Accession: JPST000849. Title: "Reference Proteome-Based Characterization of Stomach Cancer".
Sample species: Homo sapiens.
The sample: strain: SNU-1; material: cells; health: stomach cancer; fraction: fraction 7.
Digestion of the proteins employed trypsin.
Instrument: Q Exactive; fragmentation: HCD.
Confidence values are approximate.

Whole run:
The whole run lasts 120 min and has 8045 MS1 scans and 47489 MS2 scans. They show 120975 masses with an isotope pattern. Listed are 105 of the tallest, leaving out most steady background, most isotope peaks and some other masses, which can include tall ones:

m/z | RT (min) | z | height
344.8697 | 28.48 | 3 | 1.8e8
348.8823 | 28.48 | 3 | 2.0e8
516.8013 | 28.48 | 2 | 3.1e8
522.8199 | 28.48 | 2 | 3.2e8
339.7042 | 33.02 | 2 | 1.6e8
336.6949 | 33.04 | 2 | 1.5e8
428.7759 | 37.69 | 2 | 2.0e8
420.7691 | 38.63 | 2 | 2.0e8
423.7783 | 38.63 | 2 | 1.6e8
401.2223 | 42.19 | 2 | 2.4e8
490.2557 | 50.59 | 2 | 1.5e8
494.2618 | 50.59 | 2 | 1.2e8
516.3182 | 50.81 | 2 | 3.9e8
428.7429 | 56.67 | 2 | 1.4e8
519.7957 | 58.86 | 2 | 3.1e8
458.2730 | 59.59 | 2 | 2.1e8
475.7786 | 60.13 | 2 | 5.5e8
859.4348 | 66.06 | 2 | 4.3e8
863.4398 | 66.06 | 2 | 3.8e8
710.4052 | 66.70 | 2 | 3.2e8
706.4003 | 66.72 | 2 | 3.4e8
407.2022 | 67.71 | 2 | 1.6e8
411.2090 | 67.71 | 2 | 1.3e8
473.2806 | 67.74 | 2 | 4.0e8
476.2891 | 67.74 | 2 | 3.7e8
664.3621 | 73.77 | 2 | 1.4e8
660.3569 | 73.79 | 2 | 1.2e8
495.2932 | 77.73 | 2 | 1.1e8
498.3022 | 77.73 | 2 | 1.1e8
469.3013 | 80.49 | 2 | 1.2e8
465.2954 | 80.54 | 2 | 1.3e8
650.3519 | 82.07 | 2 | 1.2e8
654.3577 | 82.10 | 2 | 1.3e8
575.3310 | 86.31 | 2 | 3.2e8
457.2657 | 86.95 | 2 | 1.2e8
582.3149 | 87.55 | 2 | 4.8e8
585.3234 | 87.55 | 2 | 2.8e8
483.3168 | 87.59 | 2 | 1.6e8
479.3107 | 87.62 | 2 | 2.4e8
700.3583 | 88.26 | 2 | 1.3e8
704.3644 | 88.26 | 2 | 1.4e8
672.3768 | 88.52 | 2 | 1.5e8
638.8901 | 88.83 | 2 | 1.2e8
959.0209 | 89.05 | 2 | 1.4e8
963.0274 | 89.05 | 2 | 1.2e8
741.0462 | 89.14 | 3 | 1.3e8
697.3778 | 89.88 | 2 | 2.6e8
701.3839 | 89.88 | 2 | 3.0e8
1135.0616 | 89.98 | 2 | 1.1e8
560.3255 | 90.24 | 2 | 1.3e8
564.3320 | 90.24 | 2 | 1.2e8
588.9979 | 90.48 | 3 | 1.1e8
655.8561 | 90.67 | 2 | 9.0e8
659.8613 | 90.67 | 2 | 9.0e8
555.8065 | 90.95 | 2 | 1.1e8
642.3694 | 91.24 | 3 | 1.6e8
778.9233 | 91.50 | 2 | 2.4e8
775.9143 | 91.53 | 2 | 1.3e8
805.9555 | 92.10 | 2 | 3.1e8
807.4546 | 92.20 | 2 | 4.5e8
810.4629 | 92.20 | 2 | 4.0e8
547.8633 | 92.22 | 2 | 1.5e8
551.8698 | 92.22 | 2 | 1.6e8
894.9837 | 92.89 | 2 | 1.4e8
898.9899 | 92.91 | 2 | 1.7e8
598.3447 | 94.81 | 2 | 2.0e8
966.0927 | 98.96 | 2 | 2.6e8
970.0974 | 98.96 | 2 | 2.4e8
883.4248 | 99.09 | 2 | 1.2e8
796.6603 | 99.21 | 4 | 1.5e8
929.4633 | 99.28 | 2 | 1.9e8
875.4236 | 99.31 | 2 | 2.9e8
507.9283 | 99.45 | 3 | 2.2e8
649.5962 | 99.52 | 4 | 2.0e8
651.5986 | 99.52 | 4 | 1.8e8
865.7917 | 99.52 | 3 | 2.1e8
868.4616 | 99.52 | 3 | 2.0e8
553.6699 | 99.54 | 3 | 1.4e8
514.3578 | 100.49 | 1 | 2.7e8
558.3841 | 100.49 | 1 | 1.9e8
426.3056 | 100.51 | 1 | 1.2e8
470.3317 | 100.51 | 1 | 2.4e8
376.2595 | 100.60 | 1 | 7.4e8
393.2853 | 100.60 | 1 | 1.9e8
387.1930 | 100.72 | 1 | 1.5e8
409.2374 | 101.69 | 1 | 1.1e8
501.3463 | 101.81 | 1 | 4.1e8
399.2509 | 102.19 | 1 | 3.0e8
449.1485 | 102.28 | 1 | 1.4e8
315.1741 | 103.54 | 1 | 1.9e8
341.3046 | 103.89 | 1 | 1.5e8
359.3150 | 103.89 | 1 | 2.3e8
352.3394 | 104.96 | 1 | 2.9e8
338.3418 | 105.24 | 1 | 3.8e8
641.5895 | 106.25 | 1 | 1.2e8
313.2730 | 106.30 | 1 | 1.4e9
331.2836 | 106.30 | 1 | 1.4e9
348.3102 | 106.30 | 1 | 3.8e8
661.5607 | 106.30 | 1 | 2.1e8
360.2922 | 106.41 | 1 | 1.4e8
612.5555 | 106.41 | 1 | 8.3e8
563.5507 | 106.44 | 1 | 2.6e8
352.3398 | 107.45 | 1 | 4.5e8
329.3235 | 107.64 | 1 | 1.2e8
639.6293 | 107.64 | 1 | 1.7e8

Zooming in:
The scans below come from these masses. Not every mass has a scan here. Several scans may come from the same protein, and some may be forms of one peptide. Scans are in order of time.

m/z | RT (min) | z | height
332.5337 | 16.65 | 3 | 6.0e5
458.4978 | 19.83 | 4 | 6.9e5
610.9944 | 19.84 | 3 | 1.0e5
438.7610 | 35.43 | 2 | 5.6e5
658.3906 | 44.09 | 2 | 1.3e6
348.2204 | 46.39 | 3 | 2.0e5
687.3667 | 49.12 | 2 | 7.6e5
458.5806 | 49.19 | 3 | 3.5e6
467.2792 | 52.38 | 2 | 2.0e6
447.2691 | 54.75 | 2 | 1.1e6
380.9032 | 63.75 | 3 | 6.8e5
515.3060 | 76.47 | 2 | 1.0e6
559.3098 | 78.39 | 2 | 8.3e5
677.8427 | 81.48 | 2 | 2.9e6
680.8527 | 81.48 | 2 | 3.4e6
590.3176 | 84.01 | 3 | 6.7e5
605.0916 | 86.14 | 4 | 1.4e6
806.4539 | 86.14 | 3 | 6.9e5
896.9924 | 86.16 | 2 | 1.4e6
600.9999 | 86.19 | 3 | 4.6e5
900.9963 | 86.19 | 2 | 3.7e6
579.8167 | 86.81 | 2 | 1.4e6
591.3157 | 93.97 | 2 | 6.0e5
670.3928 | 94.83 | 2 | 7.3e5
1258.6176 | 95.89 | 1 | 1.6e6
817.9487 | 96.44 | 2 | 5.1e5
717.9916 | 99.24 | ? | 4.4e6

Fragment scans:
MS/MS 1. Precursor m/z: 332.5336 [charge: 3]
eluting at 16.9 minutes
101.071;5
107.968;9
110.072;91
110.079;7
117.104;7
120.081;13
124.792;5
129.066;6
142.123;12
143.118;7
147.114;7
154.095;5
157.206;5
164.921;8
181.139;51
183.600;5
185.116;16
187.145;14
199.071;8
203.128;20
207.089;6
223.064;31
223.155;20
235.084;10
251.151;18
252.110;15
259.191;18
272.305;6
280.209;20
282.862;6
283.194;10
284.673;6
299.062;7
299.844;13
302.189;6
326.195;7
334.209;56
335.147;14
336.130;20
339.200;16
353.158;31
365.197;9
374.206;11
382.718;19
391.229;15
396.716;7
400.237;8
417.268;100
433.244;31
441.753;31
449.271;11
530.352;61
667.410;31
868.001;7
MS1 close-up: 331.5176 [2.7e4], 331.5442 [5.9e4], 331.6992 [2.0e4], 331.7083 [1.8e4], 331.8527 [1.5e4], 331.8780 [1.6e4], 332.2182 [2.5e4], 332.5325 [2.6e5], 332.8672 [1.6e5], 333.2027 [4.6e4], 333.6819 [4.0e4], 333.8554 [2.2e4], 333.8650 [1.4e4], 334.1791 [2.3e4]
What each peak is: 110.072 (imm H), 181.139 (y1), 187.145 (a2), 223.155 (HI-CO internal), 251.151 (HI internal), 252.110 (NH internal), 280.209 (y2), 334.209 (y5++), 335.147 (TNH-H2O internal), 353.158 (TNH internal), 382.718 (y6-NH3++), 391.229 (y6++), 400.237 (y3-NH3), 417.268 (y3), 433.244 (y7-NH3++), 441.753 (y7++), 530.352 (y4), 667.410 (y5)
Candidates, best first:
1. ITNHIHVR[Label:13C(6)], confident
From: DNA replication licensing factor MCM2 (MCM2, P49736)

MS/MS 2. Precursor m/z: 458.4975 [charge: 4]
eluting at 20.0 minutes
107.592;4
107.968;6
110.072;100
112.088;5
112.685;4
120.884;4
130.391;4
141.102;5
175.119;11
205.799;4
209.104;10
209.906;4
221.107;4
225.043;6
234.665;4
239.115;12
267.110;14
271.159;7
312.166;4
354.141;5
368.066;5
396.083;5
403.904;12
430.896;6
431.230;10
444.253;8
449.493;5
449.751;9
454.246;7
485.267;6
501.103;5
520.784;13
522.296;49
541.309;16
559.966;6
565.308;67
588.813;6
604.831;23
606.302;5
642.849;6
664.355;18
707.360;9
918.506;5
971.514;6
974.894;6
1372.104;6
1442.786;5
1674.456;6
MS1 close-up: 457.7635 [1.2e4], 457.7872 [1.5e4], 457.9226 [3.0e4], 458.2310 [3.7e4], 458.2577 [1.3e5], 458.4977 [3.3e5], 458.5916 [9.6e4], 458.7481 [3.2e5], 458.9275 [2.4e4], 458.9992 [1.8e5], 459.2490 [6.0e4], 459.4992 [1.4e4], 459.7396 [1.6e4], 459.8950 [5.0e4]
What each peak is: 110.072 (imm H), 112.088 (imm R-NH3), 175.119 (y1), 239.115 (a2), 267.110 (b2), 271.159 (y5++), 312.166 (b5++), 354.141 (b3), 430.896 (b12+++), 431.230 (b12+++ iso1), 444.253 (y4), 454.246 (p-NH3++++), 485.267 (y9++), 520.784 (y10++), 522.296 (y15+++), 541.309 (y5), 565.308 (y16+++), 604.831 (y12++), 606.302 (b5-NH3)
Candidates, best first:
1. HESLRPAAGQSRPPTAR, confident
From: DCC-interacting protein 13-alpha (APPL1, Q9UKG1)

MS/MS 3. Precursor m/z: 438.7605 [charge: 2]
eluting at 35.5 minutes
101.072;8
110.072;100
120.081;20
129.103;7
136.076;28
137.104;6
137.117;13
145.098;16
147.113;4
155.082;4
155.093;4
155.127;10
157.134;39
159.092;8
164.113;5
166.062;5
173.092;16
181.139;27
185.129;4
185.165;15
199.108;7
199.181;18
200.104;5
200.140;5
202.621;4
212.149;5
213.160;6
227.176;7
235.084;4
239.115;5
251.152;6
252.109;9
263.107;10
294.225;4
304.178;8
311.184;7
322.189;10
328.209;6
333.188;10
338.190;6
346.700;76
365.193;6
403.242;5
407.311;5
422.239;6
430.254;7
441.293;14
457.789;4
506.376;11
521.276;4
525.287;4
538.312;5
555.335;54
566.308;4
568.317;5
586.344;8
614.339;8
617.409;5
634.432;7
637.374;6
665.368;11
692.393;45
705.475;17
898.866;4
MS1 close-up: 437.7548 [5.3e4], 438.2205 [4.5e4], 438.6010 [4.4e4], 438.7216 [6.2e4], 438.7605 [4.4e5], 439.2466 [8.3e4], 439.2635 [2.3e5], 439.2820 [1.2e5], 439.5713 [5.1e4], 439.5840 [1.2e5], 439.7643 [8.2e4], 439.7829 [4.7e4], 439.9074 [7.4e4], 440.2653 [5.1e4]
What each peak is: 110.072 (imm H), 120.081 (imm F), 157.134 (a2), 164.113 (y1-NH3), 181.139 (y1), 185.129 (b2), 251.152 (IH internal), 252.109 (HN internal), 304.178 (b3-H2O), 311.184 (y2-NH3), 322.189 (b3), 328.209 (y2), 338.190 (y5-NH3++), 346.700 (y5++), 365.193 (IHN internal), 403.242 (y6++), 430.254 (p-NH3++), 441.293 (y3), 538.312 (y4-NH3), 555.335 (y4), 692.393 (y5)
Candidates, best first:
1. AIHNIFR[Label:13C(6)], confident
From: DCC-interacting protein 13-alpha (APPL1, Q9UKG1) (or a close relative)

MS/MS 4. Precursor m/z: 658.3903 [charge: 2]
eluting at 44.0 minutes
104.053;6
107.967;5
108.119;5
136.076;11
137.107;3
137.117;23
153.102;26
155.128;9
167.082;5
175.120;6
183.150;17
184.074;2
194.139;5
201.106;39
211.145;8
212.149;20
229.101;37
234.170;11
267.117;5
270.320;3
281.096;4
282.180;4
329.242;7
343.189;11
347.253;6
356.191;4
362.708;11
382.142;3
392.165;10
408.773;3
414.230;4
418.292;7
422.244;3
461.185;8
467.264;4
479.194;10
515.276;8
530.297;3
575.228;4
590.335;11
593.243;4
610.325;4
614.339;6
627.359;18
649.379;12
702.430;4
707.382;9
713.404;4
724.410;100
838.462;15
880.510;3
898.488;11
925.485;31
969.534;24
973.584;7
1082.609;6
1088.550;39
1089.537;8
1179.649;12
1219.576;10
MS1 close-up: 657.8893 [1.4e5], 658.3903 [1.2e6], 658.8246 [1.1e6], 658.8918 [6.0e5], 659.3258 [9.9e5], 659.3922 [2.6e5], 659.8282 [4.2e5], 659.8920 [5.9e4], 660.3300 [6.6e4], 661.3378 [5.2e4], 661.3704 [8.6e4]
What each peak is: 104.053 (imm M), 137.117 (y1-H2O), 155.128 (y1), 194.139 (y2-H2O), 212.149 (y2), 234.170 (b2), 282.180 (PIA internal), 329.242 (b3-H2O), 343.189 (y3), 347.253 (b3), 356.191 (AGQV internal), 414.230 (y4), 418.292 (b4), 467.264 (PIAGQ internal), 515.276 (y5), 590.335 (y12++), 614.339 (y6), 649.379 (p-H2O++), 702.430 (b7), 713.404 (y7), 898.488 (y9), 969.534 (y10), 973.584 (b10), 1082.609 (y11), 1179.649 (y12)
Candidates, best first:
1. K[Label:13C(6)15N(2)]PIAGQVVTAMGK[Label:13C(6)15N(2)], confident
From: Paxillin (PXN, P49023)

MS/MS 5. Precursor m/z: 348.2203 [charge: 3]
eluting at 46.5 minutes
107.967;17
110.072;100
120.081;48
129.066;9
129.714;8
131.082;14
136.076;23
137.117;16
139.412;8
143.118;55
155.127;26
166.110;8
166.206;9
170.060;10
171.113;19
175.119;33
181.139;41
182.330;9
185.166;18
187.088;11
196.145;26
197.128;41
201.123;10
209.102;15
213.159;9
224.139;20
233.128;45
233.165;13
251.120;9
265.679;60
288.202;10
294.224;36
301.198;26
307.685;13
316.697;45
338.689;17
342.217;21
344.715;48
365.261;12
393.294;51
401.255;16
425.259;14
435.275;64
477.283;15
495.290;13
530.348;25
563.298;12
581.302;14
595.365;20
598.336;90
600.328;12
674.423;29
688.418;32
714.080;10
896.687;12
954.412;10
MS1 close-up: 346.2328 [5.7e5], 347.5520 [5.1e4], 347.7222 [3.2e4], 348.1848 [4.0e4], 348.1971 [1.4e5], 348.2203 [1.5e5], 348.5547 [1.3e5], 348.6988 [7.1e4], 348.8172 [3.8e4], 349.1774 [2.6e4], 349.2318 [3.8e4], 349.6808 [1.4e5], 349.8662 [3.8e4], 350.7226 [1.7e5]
What each peak is: 110.072 (imm H), 181.139 (y1), 224.139 (b2-H2O), 265.679 (y4++), 294.224 (y2), 301.198 (y5++), 342.217 (p-H2O+++), 344.715 (y6++), 393.294 (y3), 401.255 (y7++), 495.290 (b5-H2O), 530.348 (y4), 688.418 (y6)
Candidates, best first:
1. QLISAHVLR[Label:13C(6)], confident
From: E3 ubiquitin-protein ligase UBR4 (UBR4, Q5T4S7)

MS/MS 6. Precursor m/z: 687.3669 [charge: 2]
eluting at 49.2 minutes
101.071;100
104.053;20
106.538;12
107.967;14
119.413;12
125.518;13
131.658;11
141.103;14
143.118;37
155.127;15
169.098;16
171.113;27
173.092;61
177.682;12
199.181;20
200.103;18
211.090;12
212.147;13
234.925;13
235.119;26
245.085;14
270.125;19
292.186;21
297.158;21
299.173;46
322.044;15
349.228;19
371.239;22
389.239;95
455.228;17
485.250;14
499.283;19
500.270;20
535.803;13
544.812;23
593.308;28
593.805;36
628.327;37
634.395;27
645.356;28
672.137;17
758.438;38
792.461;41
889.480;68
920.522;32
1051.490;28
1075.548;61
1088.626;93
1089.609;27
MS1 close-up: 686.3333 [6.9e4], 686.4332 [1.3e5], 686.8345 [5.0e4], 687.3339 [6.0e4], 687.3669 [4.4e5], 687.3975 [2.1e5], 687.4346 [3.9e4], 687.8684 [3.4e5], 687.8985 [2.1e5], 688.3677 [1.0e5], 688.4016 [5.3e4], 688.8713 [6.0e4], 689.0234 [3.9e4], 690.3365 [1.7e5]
What each peak is: 101.071 (imm Q), 104.053 (imm M), 143.118 (a2), 155.127 (y1), 171.113 (b2), 200.103 (AQ internal), 235.119 (PH internal), 292.186 (y2), 299.173 (b3), 389.239 (y3), 485.250 (b4), 499.283 (y4-H2O), 500.270 (y4-NH3), 593.805 (y9-NH3++), 628.327 (y5-NH3), 645.356 (y5), 758.438 (y6), 889.480 (y7)
Candidates, best first:
1. VAQWMIQQPHK[Label:13C(6)15N(2)], confident
From: Adenosine kinase (ADK, P55263)

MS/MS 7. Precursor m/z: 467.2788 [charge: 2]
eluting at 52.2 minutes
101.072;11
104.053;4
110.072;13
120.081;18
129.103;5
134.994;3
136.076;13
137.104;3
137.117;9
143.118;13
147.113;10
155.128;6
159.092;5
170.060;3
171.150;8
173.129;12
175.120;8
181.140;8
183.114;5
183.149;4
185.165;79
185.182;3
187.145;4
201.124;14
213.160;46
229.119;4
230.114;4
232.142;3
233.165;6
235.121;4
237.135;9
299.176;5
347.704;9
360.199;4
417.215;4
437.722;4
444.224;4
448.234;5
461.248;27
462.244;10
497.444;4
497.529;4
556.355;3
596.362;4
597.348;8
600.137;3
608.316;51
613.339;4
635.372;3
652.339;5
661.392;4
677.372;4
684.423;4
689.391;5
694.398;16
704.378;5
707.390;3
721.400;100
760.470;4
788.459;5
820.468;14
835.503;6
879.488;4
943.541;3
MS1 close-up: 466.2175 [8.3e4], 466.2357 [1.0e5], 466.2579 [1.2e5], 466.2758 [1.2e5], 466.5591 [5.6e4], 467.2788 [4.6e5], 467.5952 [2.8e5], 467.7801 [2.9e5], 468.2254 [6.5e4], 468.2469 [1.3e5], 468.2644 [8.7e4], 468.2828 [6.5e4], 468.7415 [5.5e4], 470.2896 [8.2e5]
What each peak is: 101.072 (imm Q), 120.081 (imm F), 175.120 (y1), 185.165 (a2), 213.160 (b2), 230.114 (TQ internal), 232.142 (y2), 360.199 (y3), 444.224 (y4-NH3), 461.248 (y4), 556.355 (b5-H2O), 608.316 (y5), 704.378 (y6-NH3), 721.400 (y6), 820.468 (y7)
Candidates, best first:
1. IVIFTQGR, confident
From: Adenosine kinase (ADK, P55263)

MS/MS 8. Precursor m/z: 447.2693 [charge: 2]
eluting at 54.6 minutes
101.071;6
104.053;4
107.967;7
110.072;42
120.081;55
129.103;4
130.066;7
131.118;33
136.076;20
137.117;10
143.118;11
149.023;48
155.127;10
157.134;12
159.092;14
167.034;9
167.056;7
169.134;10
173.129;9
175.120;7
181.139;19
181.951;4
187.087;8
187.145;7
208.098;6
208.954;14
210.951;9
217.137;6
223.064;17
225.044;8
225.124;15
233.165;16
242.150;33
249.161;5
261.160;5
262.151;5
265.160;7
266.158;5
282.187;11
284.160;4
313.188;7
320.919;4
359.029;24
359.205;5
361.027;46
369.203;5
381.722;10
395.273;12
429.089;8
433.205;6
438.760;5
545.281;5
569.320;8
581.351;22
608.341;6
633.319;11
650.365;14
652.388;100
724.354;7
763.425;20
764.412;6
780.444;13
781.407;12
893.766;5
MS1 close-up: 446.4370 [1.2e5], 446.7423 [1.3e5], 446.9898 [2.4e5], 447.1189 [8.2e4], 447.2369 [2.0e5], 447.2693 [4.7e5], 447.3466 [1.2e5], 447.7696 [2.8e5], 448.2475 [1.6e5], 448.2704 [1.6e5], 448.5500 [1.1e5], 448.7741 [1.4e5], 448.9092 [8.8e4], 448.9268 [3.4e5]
What each peak is: 101.071 (imm Q), 159.092 (imm W), 181.139 (y1), 225.124 (b2-NH3), 242.150 (b2), 265.160 (y2-NH3), 282.187 (y2), 313.188 (b3), 381.722 (y6-H2O++), 395.273 (y3), 438.760 (p-NH3++), 581.351 (y4), 652.388 (y5), 763.425 (y6-NH3), 780.444 (y6)
Candidates, best first:
1. LQAWLTR[Label:13C(6)], confident
From: E3 ubiquitin-protein ligase UBR4 (UBR4, Q5T4S7)

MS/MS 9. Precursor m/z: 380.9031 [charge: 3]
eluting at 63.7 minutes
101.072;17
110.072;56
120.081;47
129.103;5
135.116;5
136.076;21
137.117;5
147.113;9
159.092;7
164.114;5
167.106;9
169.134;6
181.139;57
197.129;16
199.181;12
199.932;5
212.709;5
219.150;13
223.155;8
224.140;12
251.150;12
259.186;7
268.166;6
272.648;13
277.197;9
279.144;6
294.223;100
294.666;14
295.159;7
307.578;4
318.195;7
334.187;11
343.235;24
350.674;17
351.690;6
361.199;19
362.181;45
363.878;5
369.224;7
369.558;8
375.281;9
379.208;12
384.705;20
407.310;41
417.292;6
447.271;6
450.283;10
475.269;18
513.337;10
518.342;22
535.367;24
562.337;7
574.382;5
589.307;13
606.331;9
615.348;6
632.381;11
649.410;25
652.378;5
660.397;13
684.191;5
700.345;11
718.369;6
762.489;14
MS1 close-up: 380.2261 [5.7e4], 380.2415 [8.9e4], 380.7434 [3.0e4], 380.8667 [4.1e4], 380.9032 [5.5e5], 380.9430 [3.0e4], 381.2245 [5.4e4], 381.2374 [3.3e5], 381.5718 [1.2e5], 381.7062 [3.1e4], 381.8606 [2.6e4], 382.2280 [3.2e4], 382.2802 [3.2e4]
What each peak is: 101.072 (a1), 110.072 (imm H), 164.114 (y1-NH3), 181.139 (y1), 223.155 (LH-CO internal), 224.140 (b2-H2O), 251.150 (LH internal), 277.197 (y2-NH3), 294.223 (y2), 294.666 (b5-H2O++), 295.159 (b5-NH3++), 361.199 (b3-H2O), 362.181 (b3-NH3), 379.208 (b3), 407.310 (y3), 450.283 (y7++), 475.269 (b4-NH3), 518.342 (y4-NH3), 535.367 (y4), 589.307 (b5-NH3), 606.331 (b5), 632.381 (y5-NH3), 649.410 (y5), 762.489 (y6)
Candidates, best first:
1. QLHLNQLIR[Label:13C(6)], confident
From: DNA replication licensing factor MCM2 (MCM2, P49736)

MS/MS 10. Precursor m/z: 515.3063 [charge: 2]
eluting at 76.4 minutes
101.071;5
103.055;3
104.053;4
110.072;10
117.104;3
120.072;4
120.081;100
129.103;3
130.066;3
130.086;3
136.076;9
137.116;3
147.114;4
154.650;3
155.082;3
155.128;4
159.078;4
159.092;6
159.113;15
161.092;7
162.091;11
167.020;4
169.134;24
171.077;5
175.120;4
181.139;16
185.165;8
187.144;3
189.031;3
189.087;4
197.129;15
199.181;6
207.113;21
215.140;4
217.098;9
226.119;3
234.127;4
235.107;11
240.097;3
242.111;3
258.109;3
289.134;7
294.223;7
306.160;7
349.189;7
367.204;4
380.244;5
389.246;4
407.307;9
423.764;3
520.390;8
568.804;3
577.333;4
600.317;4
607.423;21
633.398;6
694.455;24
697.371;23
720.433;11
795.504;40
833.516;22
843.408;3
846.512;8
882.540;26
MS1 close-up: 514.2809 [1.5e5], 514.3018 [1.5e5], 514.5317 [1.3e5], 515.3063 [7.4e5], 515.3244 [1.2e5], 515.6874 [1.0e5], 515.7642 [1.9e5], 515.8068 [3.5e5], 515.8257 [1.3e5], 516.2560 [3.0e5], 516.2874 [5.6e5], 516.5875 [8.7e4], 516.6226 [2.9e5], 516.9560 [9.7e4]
What each peak is: 120.081 (imm F), 161.092 (ST-CO internal), 171.077 (ST-H2O internal), 181.139 (y1), 189.087 (ST internal), 207.113 (a2), 217.098 (b2-H2O), 235.107 (b2), 294.223 (y2), 389.246 (y7-H2O++), 407.307 (y3), 520.390 (y4), 607.423 (y5), 694.455 (y6), 795.504 (y7), 882.540 (y8)
Candidates, best first:
1. FSTSSLLLR[Label:13C(6)], confident
From: General transcription factor 3C polypeptide 5 (GTF3C5, Q9Y5Q8)

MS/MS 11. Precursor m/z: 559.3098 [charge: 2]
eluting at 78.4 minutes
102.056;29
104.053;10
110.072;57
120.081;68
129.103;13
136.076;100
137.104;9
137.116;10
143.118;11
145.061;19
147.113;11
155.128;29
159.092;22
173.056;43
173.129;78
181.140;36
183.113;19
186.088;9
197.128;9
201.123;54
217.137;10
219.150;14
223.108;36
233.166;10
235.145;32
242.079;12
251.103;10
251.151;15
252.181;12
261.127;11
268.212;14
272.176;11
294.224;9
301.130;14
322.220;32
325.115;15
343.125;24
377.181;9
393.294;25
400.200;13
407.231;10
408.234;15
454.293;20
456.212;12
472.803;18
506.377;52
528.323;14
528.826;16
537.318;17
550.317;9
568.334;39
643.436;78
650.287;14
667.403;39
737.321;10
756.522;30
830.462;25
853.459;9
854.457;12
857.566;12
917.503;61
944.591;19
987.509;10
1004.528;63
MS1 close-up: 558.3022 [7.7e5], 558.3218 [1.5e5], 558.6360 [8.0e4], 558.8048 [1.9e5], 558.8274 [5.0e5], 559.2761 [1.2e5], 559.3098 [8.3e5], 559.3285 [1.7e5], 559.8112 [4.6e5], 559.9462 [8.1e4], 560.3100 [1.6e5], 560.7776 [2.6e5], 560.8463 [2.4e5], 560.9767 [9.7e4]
What each peak is: 136.076 (imm Y), 137.116 (y1-H2O), 155.128 (y1), 159.092 (imm W), 173.129 (a2), 183.113 (b2-H2O), 201.123 (b2), 268.212 (y2), 377.181 (YVN internal), 400.200 (VNW internal), 407.231 (y6-NH3++), 454.293 (y3), 568.334 (y4), 667.403 (y5), 830.462 (y6), 917.503 (y7), 987.509 (y8-NH3), 1004.528 (y8)
Candidates, best first:
1. ISSYVNWIK[Label:13C(6)15N(2)], confident
From: E3 ubiquitin-protein ligase UBR4 (UBR4, Q5T4S7)

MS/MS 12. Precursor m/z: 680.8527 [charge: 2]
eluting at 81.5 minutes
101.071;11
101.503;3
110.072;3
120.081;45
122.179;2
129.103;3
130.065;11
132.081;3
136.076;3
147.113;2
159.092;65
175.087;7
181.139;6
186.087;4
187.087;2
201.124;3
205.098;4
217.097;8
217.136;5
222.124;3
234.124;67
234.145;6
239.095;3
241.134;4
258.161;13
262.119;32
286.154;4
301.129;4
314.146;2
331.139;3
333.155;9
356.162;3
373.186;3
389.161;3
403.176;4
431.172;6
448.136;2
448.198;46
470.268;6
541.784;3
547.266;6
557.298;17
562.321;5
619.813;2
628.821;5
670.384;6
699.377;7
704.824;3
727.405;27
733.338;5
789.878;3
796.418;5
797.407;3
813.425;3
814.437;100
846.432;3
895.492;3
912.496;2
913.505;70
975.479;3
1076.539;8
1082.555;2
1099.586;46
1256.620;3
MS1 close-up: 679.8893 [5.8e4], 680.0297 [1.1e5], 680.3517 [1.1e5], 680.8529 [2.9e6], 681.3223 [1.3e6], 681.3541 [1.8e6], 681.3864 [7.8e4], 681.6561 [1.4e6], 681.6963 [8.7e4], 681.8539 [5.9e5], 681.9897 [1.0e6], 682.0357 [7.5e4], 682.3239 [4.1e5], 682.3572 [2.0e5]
What each peak is: 120.081 (imm F), 159.092 (imm W), 181.139 (y1), 201.124 (LS internal), 234.124 (a2), 258.161 (WV-CO internal), 262.119 (b2), 286.154 (WV internal), 373.186 (WVS internal), 431.172 (b3-NH3), 448.198 (b3), 470.268 (y4), 541.784 (y10-NH3++), 547.266 (b4), 557.298 (y5), 670.384 (y6), 727.405 (y7), 797.407 (y8-NH3), 814.437 (y8), 895.492 (y9-H2O), 913.505 (y9), 1082.555 (y10-NH3), 1099.586 (y10)
Candidates, best first:
1. NFWVSGLSSTTR[Label:13C(6)], confident
From: Scaffold attachment factor B1 (SAFB, Q15424)

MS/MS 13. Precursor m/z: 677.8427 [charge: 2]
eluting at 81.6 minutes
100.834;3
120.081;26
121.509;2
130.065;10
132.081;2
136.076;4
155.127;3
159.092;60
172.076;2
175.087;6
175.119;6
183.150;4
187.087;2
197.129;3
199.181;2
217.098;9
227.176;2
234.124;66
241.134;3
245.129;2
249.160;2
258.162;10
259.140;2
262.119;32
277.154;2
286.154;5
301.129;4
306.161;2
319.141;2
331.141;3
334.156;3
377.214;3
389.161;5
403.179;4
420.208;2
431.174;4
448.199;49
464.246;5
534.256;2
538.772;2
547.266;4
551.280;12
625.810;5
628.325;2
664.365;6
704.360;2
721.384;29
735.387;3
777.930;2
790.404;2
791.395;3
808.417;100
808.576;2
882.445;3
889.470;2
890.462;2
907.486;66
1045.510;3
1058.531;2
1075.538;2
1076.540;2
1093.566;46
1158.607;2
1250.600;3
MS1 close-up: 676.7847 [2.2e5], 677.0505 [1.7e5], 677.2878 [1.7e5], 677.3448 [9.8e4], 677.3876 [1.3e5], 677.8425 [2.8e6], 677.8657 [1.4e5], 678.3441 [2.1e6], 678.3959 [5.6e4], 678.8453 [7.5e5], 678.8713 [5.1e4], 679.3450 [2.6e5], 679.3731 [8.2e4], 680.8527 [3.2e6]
Against scan 12, the neutral mass is about 6.02 Da lighter. The peaks in common include that scan's b2, b3 and b4. Shifted by that mass: scan 12's y1 to 175.119, y4 to 464.246, y5 to 551.280, y6 to 664.365, y7 to 721.384.
What each peak is: 120.081 (imm F), 159.092 (imm W), 175.119 (y1), 234.124 (a2), 258.162 (WV-CO internal), 259.140 (y2-NH3), 262.119 (b2), 286.154 (WV internal), 306.161 (FW-CO internal), 334.156 (FW internal), 377.214 (y3), 420.208 (a3), 431.174 (b3-NH3), 448.199 (b3), 464.246 (y4), 534.256 (y5-NH3), 538.772 (y10-NH3++), 547.266 (b4), 551.280 (y5), 664.365 (y6), 704.360 (y7-NH3), 721.384 (y7), 790.404 (y8-H2O), 791.395 (y8-NH3), 808.417 (y8), 889.470 (y9-H2O), 890.462 (y9-NH3), 907.486 (y9), 1076.540 (y10-NH3), 1093.566 (y10)
Candidates, best first:
1. NFWVSGLSSTTR, confident
From: Scaffold attachment factor B1 (SAFB, Q15424)

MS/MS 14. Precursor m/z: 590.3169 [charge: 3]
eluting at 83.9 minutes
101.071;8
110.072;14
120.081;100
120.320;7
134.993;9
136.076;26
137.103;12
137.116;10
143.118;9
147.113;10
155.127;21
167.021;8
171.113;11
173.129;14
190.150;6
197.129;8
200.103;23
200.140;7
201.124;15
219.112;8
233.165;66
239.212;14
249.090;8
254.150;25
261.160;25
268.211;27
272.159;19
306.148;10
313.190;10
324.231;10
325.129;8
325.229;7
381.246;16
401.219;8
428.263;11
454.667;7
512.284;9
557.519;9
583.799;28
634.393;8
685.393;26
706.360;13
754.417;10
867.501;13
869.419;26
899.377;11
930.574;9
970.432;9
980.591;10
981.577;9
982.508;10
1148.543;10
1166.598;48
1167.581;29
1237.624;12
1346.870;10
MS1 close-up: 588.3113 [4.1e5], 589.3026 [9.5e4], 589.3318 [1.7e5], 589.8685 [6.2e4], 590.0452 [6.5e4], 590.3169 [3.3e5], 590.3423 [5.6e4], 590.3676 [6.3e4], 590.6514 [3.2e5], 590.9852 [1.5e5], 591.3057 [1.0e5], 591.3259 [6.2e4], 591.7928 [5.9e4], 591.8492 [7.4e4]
What each peak is: 110.072 (imm H), 120.081 (imm F), 136.076 (imm Y), 137.116 (y1-H2O), 155.127 (y1), 173.129 (SI-CO internal), 201.124 (SI internal), 219.112 (FA internal), 233.165 (a2), 254.150 (ASI-H2O internal), 261.160 (b2), 268.211 (y2), 272.159 (ASI internal), 401.219 (b4-H2O), 512.284 (y4), 583.799 (y10++), 706.360 (y6), 869.419 (y7), 982.508 (y8), 1166.598 (y10), 1237.624 (y11)
Candidates, best first:
1. IFASIAPSIYGHEDIK[Label:13C(6)15N(2)], confident
From: DNA replication licensing factor MCM2 (MCM2, P49736)

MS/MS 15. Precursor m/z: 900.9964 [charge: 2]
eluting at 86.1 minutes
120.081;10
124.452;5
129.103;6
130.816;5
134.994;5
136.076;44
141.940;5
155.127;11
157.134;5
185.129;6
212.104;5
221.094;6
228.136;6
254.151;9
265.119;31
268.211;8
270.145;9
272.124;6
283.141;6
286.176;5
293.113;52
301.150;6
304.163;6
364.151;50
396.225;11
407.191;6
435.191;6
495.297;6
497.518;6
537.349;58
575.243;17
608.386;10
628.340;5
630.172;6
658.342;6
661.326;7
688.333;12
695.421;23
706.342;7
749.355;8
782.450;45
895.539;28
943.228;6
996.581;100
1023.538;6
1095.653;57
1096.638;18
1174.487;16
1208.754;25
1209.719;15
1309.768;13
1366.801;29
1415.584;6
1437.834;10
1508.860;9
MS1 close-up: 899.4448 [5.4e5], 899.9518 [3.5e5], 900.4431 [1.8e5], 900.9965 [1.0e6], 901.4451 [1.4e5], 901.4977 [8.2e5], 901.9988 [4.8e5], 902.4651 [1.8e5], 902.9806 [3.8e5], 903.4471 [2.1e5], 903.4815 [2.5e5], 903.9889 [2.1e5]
What each peak is: 136.076 (imm Y), 155.127 (y1), 157.134 (AI-CO internal), 185.129 (AI internal), 265.119 (a2), 268.211 (y2), 270.145 (APT internal), 272.124 (EAA internal), 286.176 (TAI internal), 293.113 (b2), 301.150 (AAGT internal), 364.151 (b3), 407.191 (a4), 435.191 (b4), 537.349 (y5), 575.243 (b6-H2O), 608.386 (y6), 688.333 (b7-H2O), 695.421 (y7), 706.342 (b7), 782.450 (y8), 895.539 (y9), 996.581 (y10), 1095.653 (y11), 1309.768 (y13), 1366.801 (y14), 1437.834 (y15), 1508.860 (y16)
Candidates, best first:
1. YEAAGTLVTLSSAPTAIK[Label:13C(6)15N(2)], confident
From: Coatomer subunit beta (COPB1, P53618)

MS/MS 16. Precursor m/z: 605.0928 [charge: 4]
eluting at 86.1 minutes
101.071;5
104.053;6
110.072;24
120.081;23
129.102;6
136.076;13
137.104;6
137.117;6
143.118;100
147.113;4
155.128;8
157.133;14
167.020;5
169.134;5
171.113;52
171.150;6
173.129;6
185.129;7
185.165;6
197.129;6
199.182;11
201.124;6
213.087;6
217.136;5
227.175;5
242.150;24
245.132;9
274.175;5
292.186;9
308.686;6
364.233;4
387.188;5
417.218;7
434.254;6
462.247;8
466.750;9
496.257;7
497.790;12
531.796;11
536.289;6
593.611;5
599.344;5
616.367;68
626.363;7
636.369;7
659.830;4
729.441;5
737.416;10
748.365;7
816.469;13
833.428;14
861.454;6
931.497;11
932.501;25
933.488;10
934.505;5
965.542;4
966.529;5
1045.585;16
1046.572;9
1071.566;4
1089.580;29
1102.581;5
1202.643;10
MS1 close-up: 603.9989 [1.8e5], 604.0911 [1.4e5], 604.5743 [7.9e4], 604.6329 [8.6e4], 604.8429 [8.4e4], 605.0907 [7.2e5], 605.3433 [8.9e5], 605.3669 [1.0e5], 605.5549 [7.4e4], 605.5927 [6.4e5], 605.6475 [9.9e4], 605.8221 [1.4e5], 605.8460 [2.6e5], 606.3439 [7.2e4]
What each peak is: 101.071 (imm Q), 110.072 (imm H), 137.117 (y1-H2O), 143.118 (a2), 155.128 (y1), 157.133 (LA-CO internal), 171.113 (b2), 173.129 (SI-CO internal), 185.129 (LA internal), 199.182 (LI-CO internal), 201.124 (SI internal), 227.175 (LI internal), 242.150 (b3), 274.175 (y2-H2O), 292.186 (y2), 308.686 (y5++), 387.188 (IGTD internal), 462.247 (PNLH internal), 536.289 (y10-H2O++), 599.344 (y5-NH3), 616.367 (y5), 729.441 (y6), 816.469 (y7), 931.497 (y8), 1071.566 (y10-H2O), 1089.580 (y10), 1102.581 (b11), 1202.643 (y11)
Candidates, best first:
1. GLAIQHPGTQVLIGTDSIPNLHK[Label:13C(6)15N(2)], confident
From: E3 ubiquitin-protein ligase UBR4 (UBR4, Q5T4S7)

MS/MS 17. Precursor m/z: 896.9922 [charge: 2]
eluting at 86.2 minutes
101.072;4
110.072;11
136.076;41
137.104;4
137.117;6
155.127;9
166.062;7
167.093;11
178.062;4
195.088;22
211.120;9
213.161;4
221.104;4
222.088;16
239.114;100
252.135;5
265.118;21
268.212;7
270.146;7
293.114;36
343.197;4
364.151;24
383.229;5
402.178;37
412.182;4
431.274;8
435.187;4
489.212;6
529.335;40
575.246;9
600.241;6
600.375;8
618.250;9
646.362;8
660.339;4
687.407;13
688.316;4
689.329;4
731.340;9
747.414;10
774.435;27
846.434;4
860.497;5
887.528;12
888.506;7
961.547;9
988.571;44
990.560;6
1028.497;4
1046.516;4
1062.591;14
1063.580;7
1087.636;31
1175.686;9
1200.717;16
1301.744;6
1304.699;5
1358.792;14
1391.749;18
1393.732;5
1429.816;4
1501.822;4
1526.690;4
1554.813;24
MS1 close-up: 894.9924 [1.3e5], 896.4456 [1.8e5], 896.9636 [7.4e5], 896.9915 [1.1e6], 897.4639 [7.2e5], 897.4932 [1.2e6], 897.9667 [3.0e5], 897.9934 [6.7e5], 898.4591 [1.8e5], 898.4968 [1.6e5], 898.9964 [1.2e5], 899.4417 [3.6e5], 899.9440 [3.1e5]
Compared with scan 15, this peptide measures about 8.01 Da lighter. The peaks in common include that scan's b2, b3 and b4. Shifted by that mass: scan 15's y5 to 529.335, y6 to 600.375, y7 to 687.407, y8 to 774.435, y9 to 887.528.
What each peak is: 136.076 (imm Y), 213.161 (LV internal), 252.135 (APT-H2O internal), 265.118 (a2), 270.146 (APT internal), 293.114 (b2), 343.197 (AGTL internal), 364.151 (b3), 383.229 (PTAI internal), 435.187 (b4), 529.335 (y5), 575.246 (b6-H2O), 600.375 (y6), 687.407 (y7), 774.435 (y8), 887.528 (y9), 988.571 (y10), 1087.636 (y11), 1200.717 (y12), 1358.792 (y14), 1429.816 (y15)
Candidates, best first:
1. YEAAGTLVTLSSAPTAIK, confident
From: Coatomer subunit beta (COPB1, P53618)

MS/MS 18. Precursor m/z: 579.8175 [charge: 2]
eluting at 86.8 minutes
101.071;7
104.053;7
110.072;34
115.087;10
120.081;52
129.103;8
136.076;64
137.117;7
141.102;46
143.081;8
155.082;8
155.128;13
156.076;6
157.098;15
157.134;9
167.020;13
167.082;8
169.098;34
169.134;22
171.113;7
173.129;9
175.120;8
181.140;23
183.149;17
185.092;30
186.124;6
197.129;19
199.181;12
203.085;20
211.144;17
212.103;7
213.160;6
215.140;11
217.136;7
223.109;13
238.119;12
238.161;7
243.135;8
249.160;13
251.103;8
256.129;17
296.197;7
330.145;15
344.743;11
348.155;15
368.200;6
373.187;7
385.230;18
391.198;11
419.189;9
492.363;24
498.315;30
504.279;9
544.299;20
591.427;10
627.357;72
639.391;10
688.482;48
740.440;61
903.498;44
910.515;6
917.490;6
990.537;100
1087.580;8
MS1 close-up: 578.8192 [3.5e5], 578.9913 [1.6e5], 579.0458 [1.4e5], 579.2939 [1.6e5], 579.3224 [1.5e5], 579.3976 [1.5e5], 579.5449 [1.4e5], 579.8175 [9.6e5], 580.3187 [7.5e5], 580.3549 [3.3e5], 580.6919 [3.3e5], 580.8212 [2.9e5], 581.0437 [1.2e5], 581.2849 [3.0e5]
What each peak is: 120.081 (imm F), 136.076 (imm Y), 141.102 (a2), 157.098 (PS-CO internal), 167.082 (PS-H2O internal), 169.098 (b2), 181.140 (y1), 185.092 (PS internal), 215.140 (IE-CO internal), 223.109 (SY-CO internal), 238.119 (b3-H2O), 238.161 (y2), 243.135 (IE internal), 251.103 (SY internal), 256.129 (b3), 330.145 (PSY-H2O internal), 348.155 (PSY internal), 368.200 (y3-NH3), 385.230 (y3), 391.198 (a4), 419.189 (b4), 498.315 (y4), 544.299 (y9++), 627.357 (y5), 740.440 (y6), 903.498 (y7), 990.537 (y8), 1087.580 (y9)
Candidates, best first:
1. APSYIEIFGR[Label:13C(6)], confident
From: E3 ubiquitin-protein ligase UBR4 (UBR4, Q5T4S7)

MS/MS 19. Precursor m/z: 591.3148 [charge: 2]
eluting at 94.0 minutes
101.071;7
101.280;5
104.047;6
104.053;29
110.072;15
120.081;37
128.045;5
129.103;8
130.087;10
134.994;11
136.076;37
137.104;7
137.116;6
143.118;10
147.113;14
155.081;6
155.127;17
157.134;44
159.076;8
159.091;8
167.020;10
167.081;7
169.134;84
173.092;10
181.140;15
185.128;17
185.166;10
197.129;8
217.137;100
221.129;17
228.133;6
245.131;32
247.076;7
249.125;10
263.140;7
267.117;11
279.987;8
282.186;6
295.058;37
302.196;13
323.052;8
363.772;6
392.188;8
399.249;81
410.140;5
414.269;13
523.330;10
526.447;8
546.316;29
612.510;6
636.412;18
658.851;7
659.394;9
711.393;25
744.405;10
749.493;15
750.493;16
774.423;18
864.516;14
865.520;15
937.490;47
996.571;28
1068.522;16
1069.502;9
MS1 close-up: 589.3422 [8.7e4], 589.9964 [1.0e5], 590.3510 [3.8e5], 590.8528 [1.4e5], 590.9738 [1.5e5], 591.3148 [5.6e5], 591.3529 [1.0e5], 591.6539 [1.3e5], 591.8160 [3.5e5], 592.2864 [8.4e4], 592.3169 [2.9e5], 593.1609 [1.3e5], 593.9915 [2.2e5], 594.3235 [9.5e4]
What each peak is: 104.053 (imm M), 120.081 (imm F), 136.076 (imm Y), 137.116 (y1-H2O), 155.127 (y1), 217.137 (a2), 245.131 (b2), 302.196 (y2), 399.249 (y3), 410.140 (MYD internal), 546.316 (y4), 659.394 (y5), 774.423 (y6), 937.490 (y7), 1068.522 (y8)
Candidates, best first:
1. IMYDIFPFK[Label:13C(6)15N(2)], confident
From: Integrator complex subunit 13 (INTS13, Q9NVM9)

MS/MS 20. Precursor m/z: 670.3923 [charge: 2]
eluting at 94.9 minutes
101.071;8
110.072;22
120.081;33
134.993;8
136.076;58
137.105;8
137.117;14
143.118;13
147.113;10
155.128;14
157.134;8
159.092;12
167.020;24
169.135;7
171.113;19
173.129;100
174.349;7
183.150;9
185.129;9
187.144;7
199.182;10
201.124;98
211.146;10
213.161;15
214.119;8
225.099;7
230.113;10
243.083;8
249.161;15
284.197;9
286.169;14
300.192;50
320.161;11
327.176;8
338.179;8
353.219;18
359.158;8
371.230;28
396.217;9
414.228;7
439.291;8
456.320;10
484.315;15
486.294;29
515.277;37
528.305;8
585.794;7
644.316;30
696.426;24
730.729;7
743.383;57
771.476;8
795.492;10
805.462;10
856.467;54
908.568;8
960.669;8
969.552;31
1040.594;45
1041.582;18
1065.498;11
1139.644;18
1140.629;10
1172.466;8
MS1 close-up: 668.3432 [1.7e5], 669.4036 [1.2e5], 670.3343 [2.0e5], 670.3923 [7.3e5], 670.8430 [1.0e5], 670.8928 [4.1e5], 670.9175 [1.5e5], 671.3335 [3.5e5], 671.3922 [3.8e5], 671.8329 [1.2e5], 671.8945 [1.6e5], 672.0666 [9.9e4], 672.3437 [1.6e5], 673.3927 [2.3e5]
What each peak is: 101.071 (imm Q), 137.117 (y1-H2O), 143.118 (VA-CO internal), 155.128 (y1), 157.134 (AL-CO internal), 171.113 (VA internal), 173.129 (a2), 185.129 (AL internal), 201.124 (b2), 213.161 (LV internal), 230.113 (TQ internal), 284.197 (LVA internal), 286.169 (y2), 300.192 (b3), 353.219 (b4-H2O), 359.158 (ETQ internal), 371.230 (b4), 396.217 (y3-H2O), 414.228 (y3), 456.320 (a5), 484.315 (b5), 515.277 (y4), 644.316 (y5), 743.383 (y6), 856.467 (y7), 969.552 (y8), 1040.594 (y9)
Candidates, best first:
1. SLVALLVETQMK[Label:13C(6)15N(2)], confident
From: SWI/SNF complex subunit SMARCC1 (SMARCC1, Q92922) (or a close relative)

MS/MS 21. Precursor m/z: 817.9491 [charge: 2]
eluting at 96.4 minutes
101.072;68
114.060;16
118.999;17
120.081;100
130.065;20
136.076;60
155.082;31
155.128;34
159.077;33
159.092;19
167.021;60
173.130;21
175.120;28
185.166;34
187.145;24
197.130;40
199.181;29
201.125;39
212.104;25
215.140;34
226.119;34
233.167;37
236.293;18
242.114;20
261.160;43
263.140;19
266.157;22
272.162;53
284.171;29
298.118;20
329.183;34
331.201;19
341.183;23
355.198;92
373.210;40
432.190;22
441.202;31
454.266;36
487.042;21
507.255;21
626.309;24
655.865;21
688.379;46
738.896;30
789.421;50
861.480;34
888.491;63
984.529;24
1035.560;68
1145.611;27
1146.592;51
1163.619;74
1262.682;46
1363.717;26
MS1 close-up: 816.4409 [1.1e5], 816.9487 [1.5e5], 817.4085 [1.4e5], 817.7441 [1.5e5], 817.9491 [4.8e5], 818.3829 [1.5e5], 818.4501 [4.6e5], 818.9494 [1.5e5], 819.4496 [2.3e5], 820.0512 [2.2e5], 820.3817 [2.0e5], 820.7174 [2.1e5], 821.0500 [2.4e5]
What each peak is: 101.072 (imm Q), 120.081 (imm F), 155.128 (y1), 159.077 (b2), 173.130 (TV-CO internal), 187.145 (LT-CO internal), 197.130 (LT-H2O internal), 201.125 (TV internal), 215.140 (LT internal), 233.167 (FI-CO internal), 261.160 (FI internal), 266.157 (y2-H2O), 272.162 (b3), 284.171 (y2), 329.183 (TVQ internal), 355.198 (b4-H2O), 373.210 (b4), 454.266 (b5-H2O), 688.379 (y6), 789.421 (y7), 888.491 (y8), 1035.560 (y9), 1145.611 (y10-H2O), 1146.592 (y10-NH3), 1163.619 (y10), 1262.682 (y11), 1363.717 (y12)
Candidates, best first:
1. SALTVQFVTGSFIEK[Label:13C(6)15N(2)], confident
From: Ras-related protein Rap-2b (RAP2B, P61225)

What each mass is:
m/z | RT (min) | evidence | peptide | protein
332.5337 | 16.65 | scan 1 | ITNHIHVR[Label:13C(6)] | MCM2
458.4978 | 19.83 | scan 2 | HESLRPAAGQSRPPTAR | APPL1
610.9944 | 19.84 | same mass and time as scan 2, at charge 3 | HESLRPAAGQSRPPTAR | APPL1
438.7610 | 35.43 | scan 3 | AIHNIFR[Label:13C(6)] | APPL1 (or a close relative)
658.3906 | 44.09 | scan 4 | K[Label:13C(6)15N(2)]PIAGQVVTAMGK[Label:13C(6)15N(2)] | PXN
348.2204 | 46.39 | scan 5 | QLISAHVLR[Label:13C(6)] | UBR4
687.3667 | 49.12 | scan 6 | VAQWMIQQPHK[Label:13C(6)15N(2)] | ADK
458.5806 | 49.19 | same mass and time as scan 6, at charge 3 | VAQWMIQQPHK[Label:13C(6)15N(2)] | ADK
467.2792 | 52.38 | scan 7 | IVIFTQGR | ADK
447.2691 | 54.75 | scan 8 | LQAWLTR[Label:13C(6)] | UBR4
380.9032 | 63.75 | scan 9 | QLHLNQLIR[Label:13C(6)] | MCM2
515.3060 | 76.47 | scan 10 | FSTSSLLLR[Label:13C(6)] | GTF3C5
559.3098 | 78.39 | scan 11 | ISSYVNWIK[Label:13C(6)15N(2)] | UBR4
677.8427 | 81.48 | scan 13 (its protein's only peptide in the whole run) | NFWVSGLSSTTR | SAFB (rests on one peptide)
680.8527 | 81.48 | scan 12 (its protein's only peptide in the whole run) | NFWVSGLSSTTR[Label:13C(6)] | SAFB (rests on one peptide)
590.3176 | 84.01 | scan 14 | IFASIAPSIYGHEDIK[Label:13C(6)15N(2)] | MCM2
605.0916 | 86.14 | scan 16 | GLAIQHPGTQVLIGTDSIPNLHK[Label:13C(6)15N(2)] | UBR4
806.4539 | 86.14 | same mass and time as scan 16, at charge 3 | GLAIQHPGTQVLIGTDSIPNLHK[Label:13C(6)15N(2)] | UBR4
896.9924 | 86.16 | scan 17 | YEAAGTLVTLSSAPTAIK | COPB1
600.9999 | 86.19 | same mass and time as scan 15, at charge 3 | YEAAGTLVTLSSAPTAIK[Label:13C(6)15N(2)] | COPB1
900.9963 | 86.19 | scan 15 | YEAAGTLVTLSSAPTAIK[Label:13C(6)15N(2)] | COPB1
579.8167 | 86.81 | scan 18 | APSYIEIFGR[Label:13C(6)] | UBR4
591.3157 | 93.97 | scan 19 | IMYDIFPFK[Label:13C(6)15N(2)] | INTS13
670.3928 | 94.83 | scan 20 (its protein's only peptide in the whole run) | SLVALLVETQMK[Label:13C(6)15N(2)] | SMARCC1 (or a close relative) (rests on one peptide)
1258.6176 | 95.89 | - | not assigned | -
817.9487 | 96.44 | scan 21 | SALTVQFVTGSFIEK[Label:13C(6)15N(2)] | RAP2B
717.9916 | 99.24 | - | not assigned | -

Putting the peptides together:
- Scans 1, 9 and 14: 3 peptides of DNA replication licensing factor MCM2 (MCM2, P49736). These scans cover residues 277-284, 299-307 and 477-492 of its 904 residues.
- Scans 2 and 3: 2 peptides of DCC-interacting protein 13-alpha (APPL1, Q9UKG1). These scans cover residues 408-424 and 533-539 of its 709 residues. 1 of the peptides could also come from a close relative.
- Scans 5, 8, 11, 16 and 18: 5 peptides of E3 ubiquitin-protein ligase UBR4 (UBR4, Q5T4S7). These scans cover residues 1047-1055, 1464-1470, 1887-1895, 2364-2373 and 4728-4750 of its 5183 residues.
- Scans 6 and 7: 2 peptides of Adenosine kinase (ADK, P55263). These scans cover residues 89-99 and 278-285 of its 362 residues.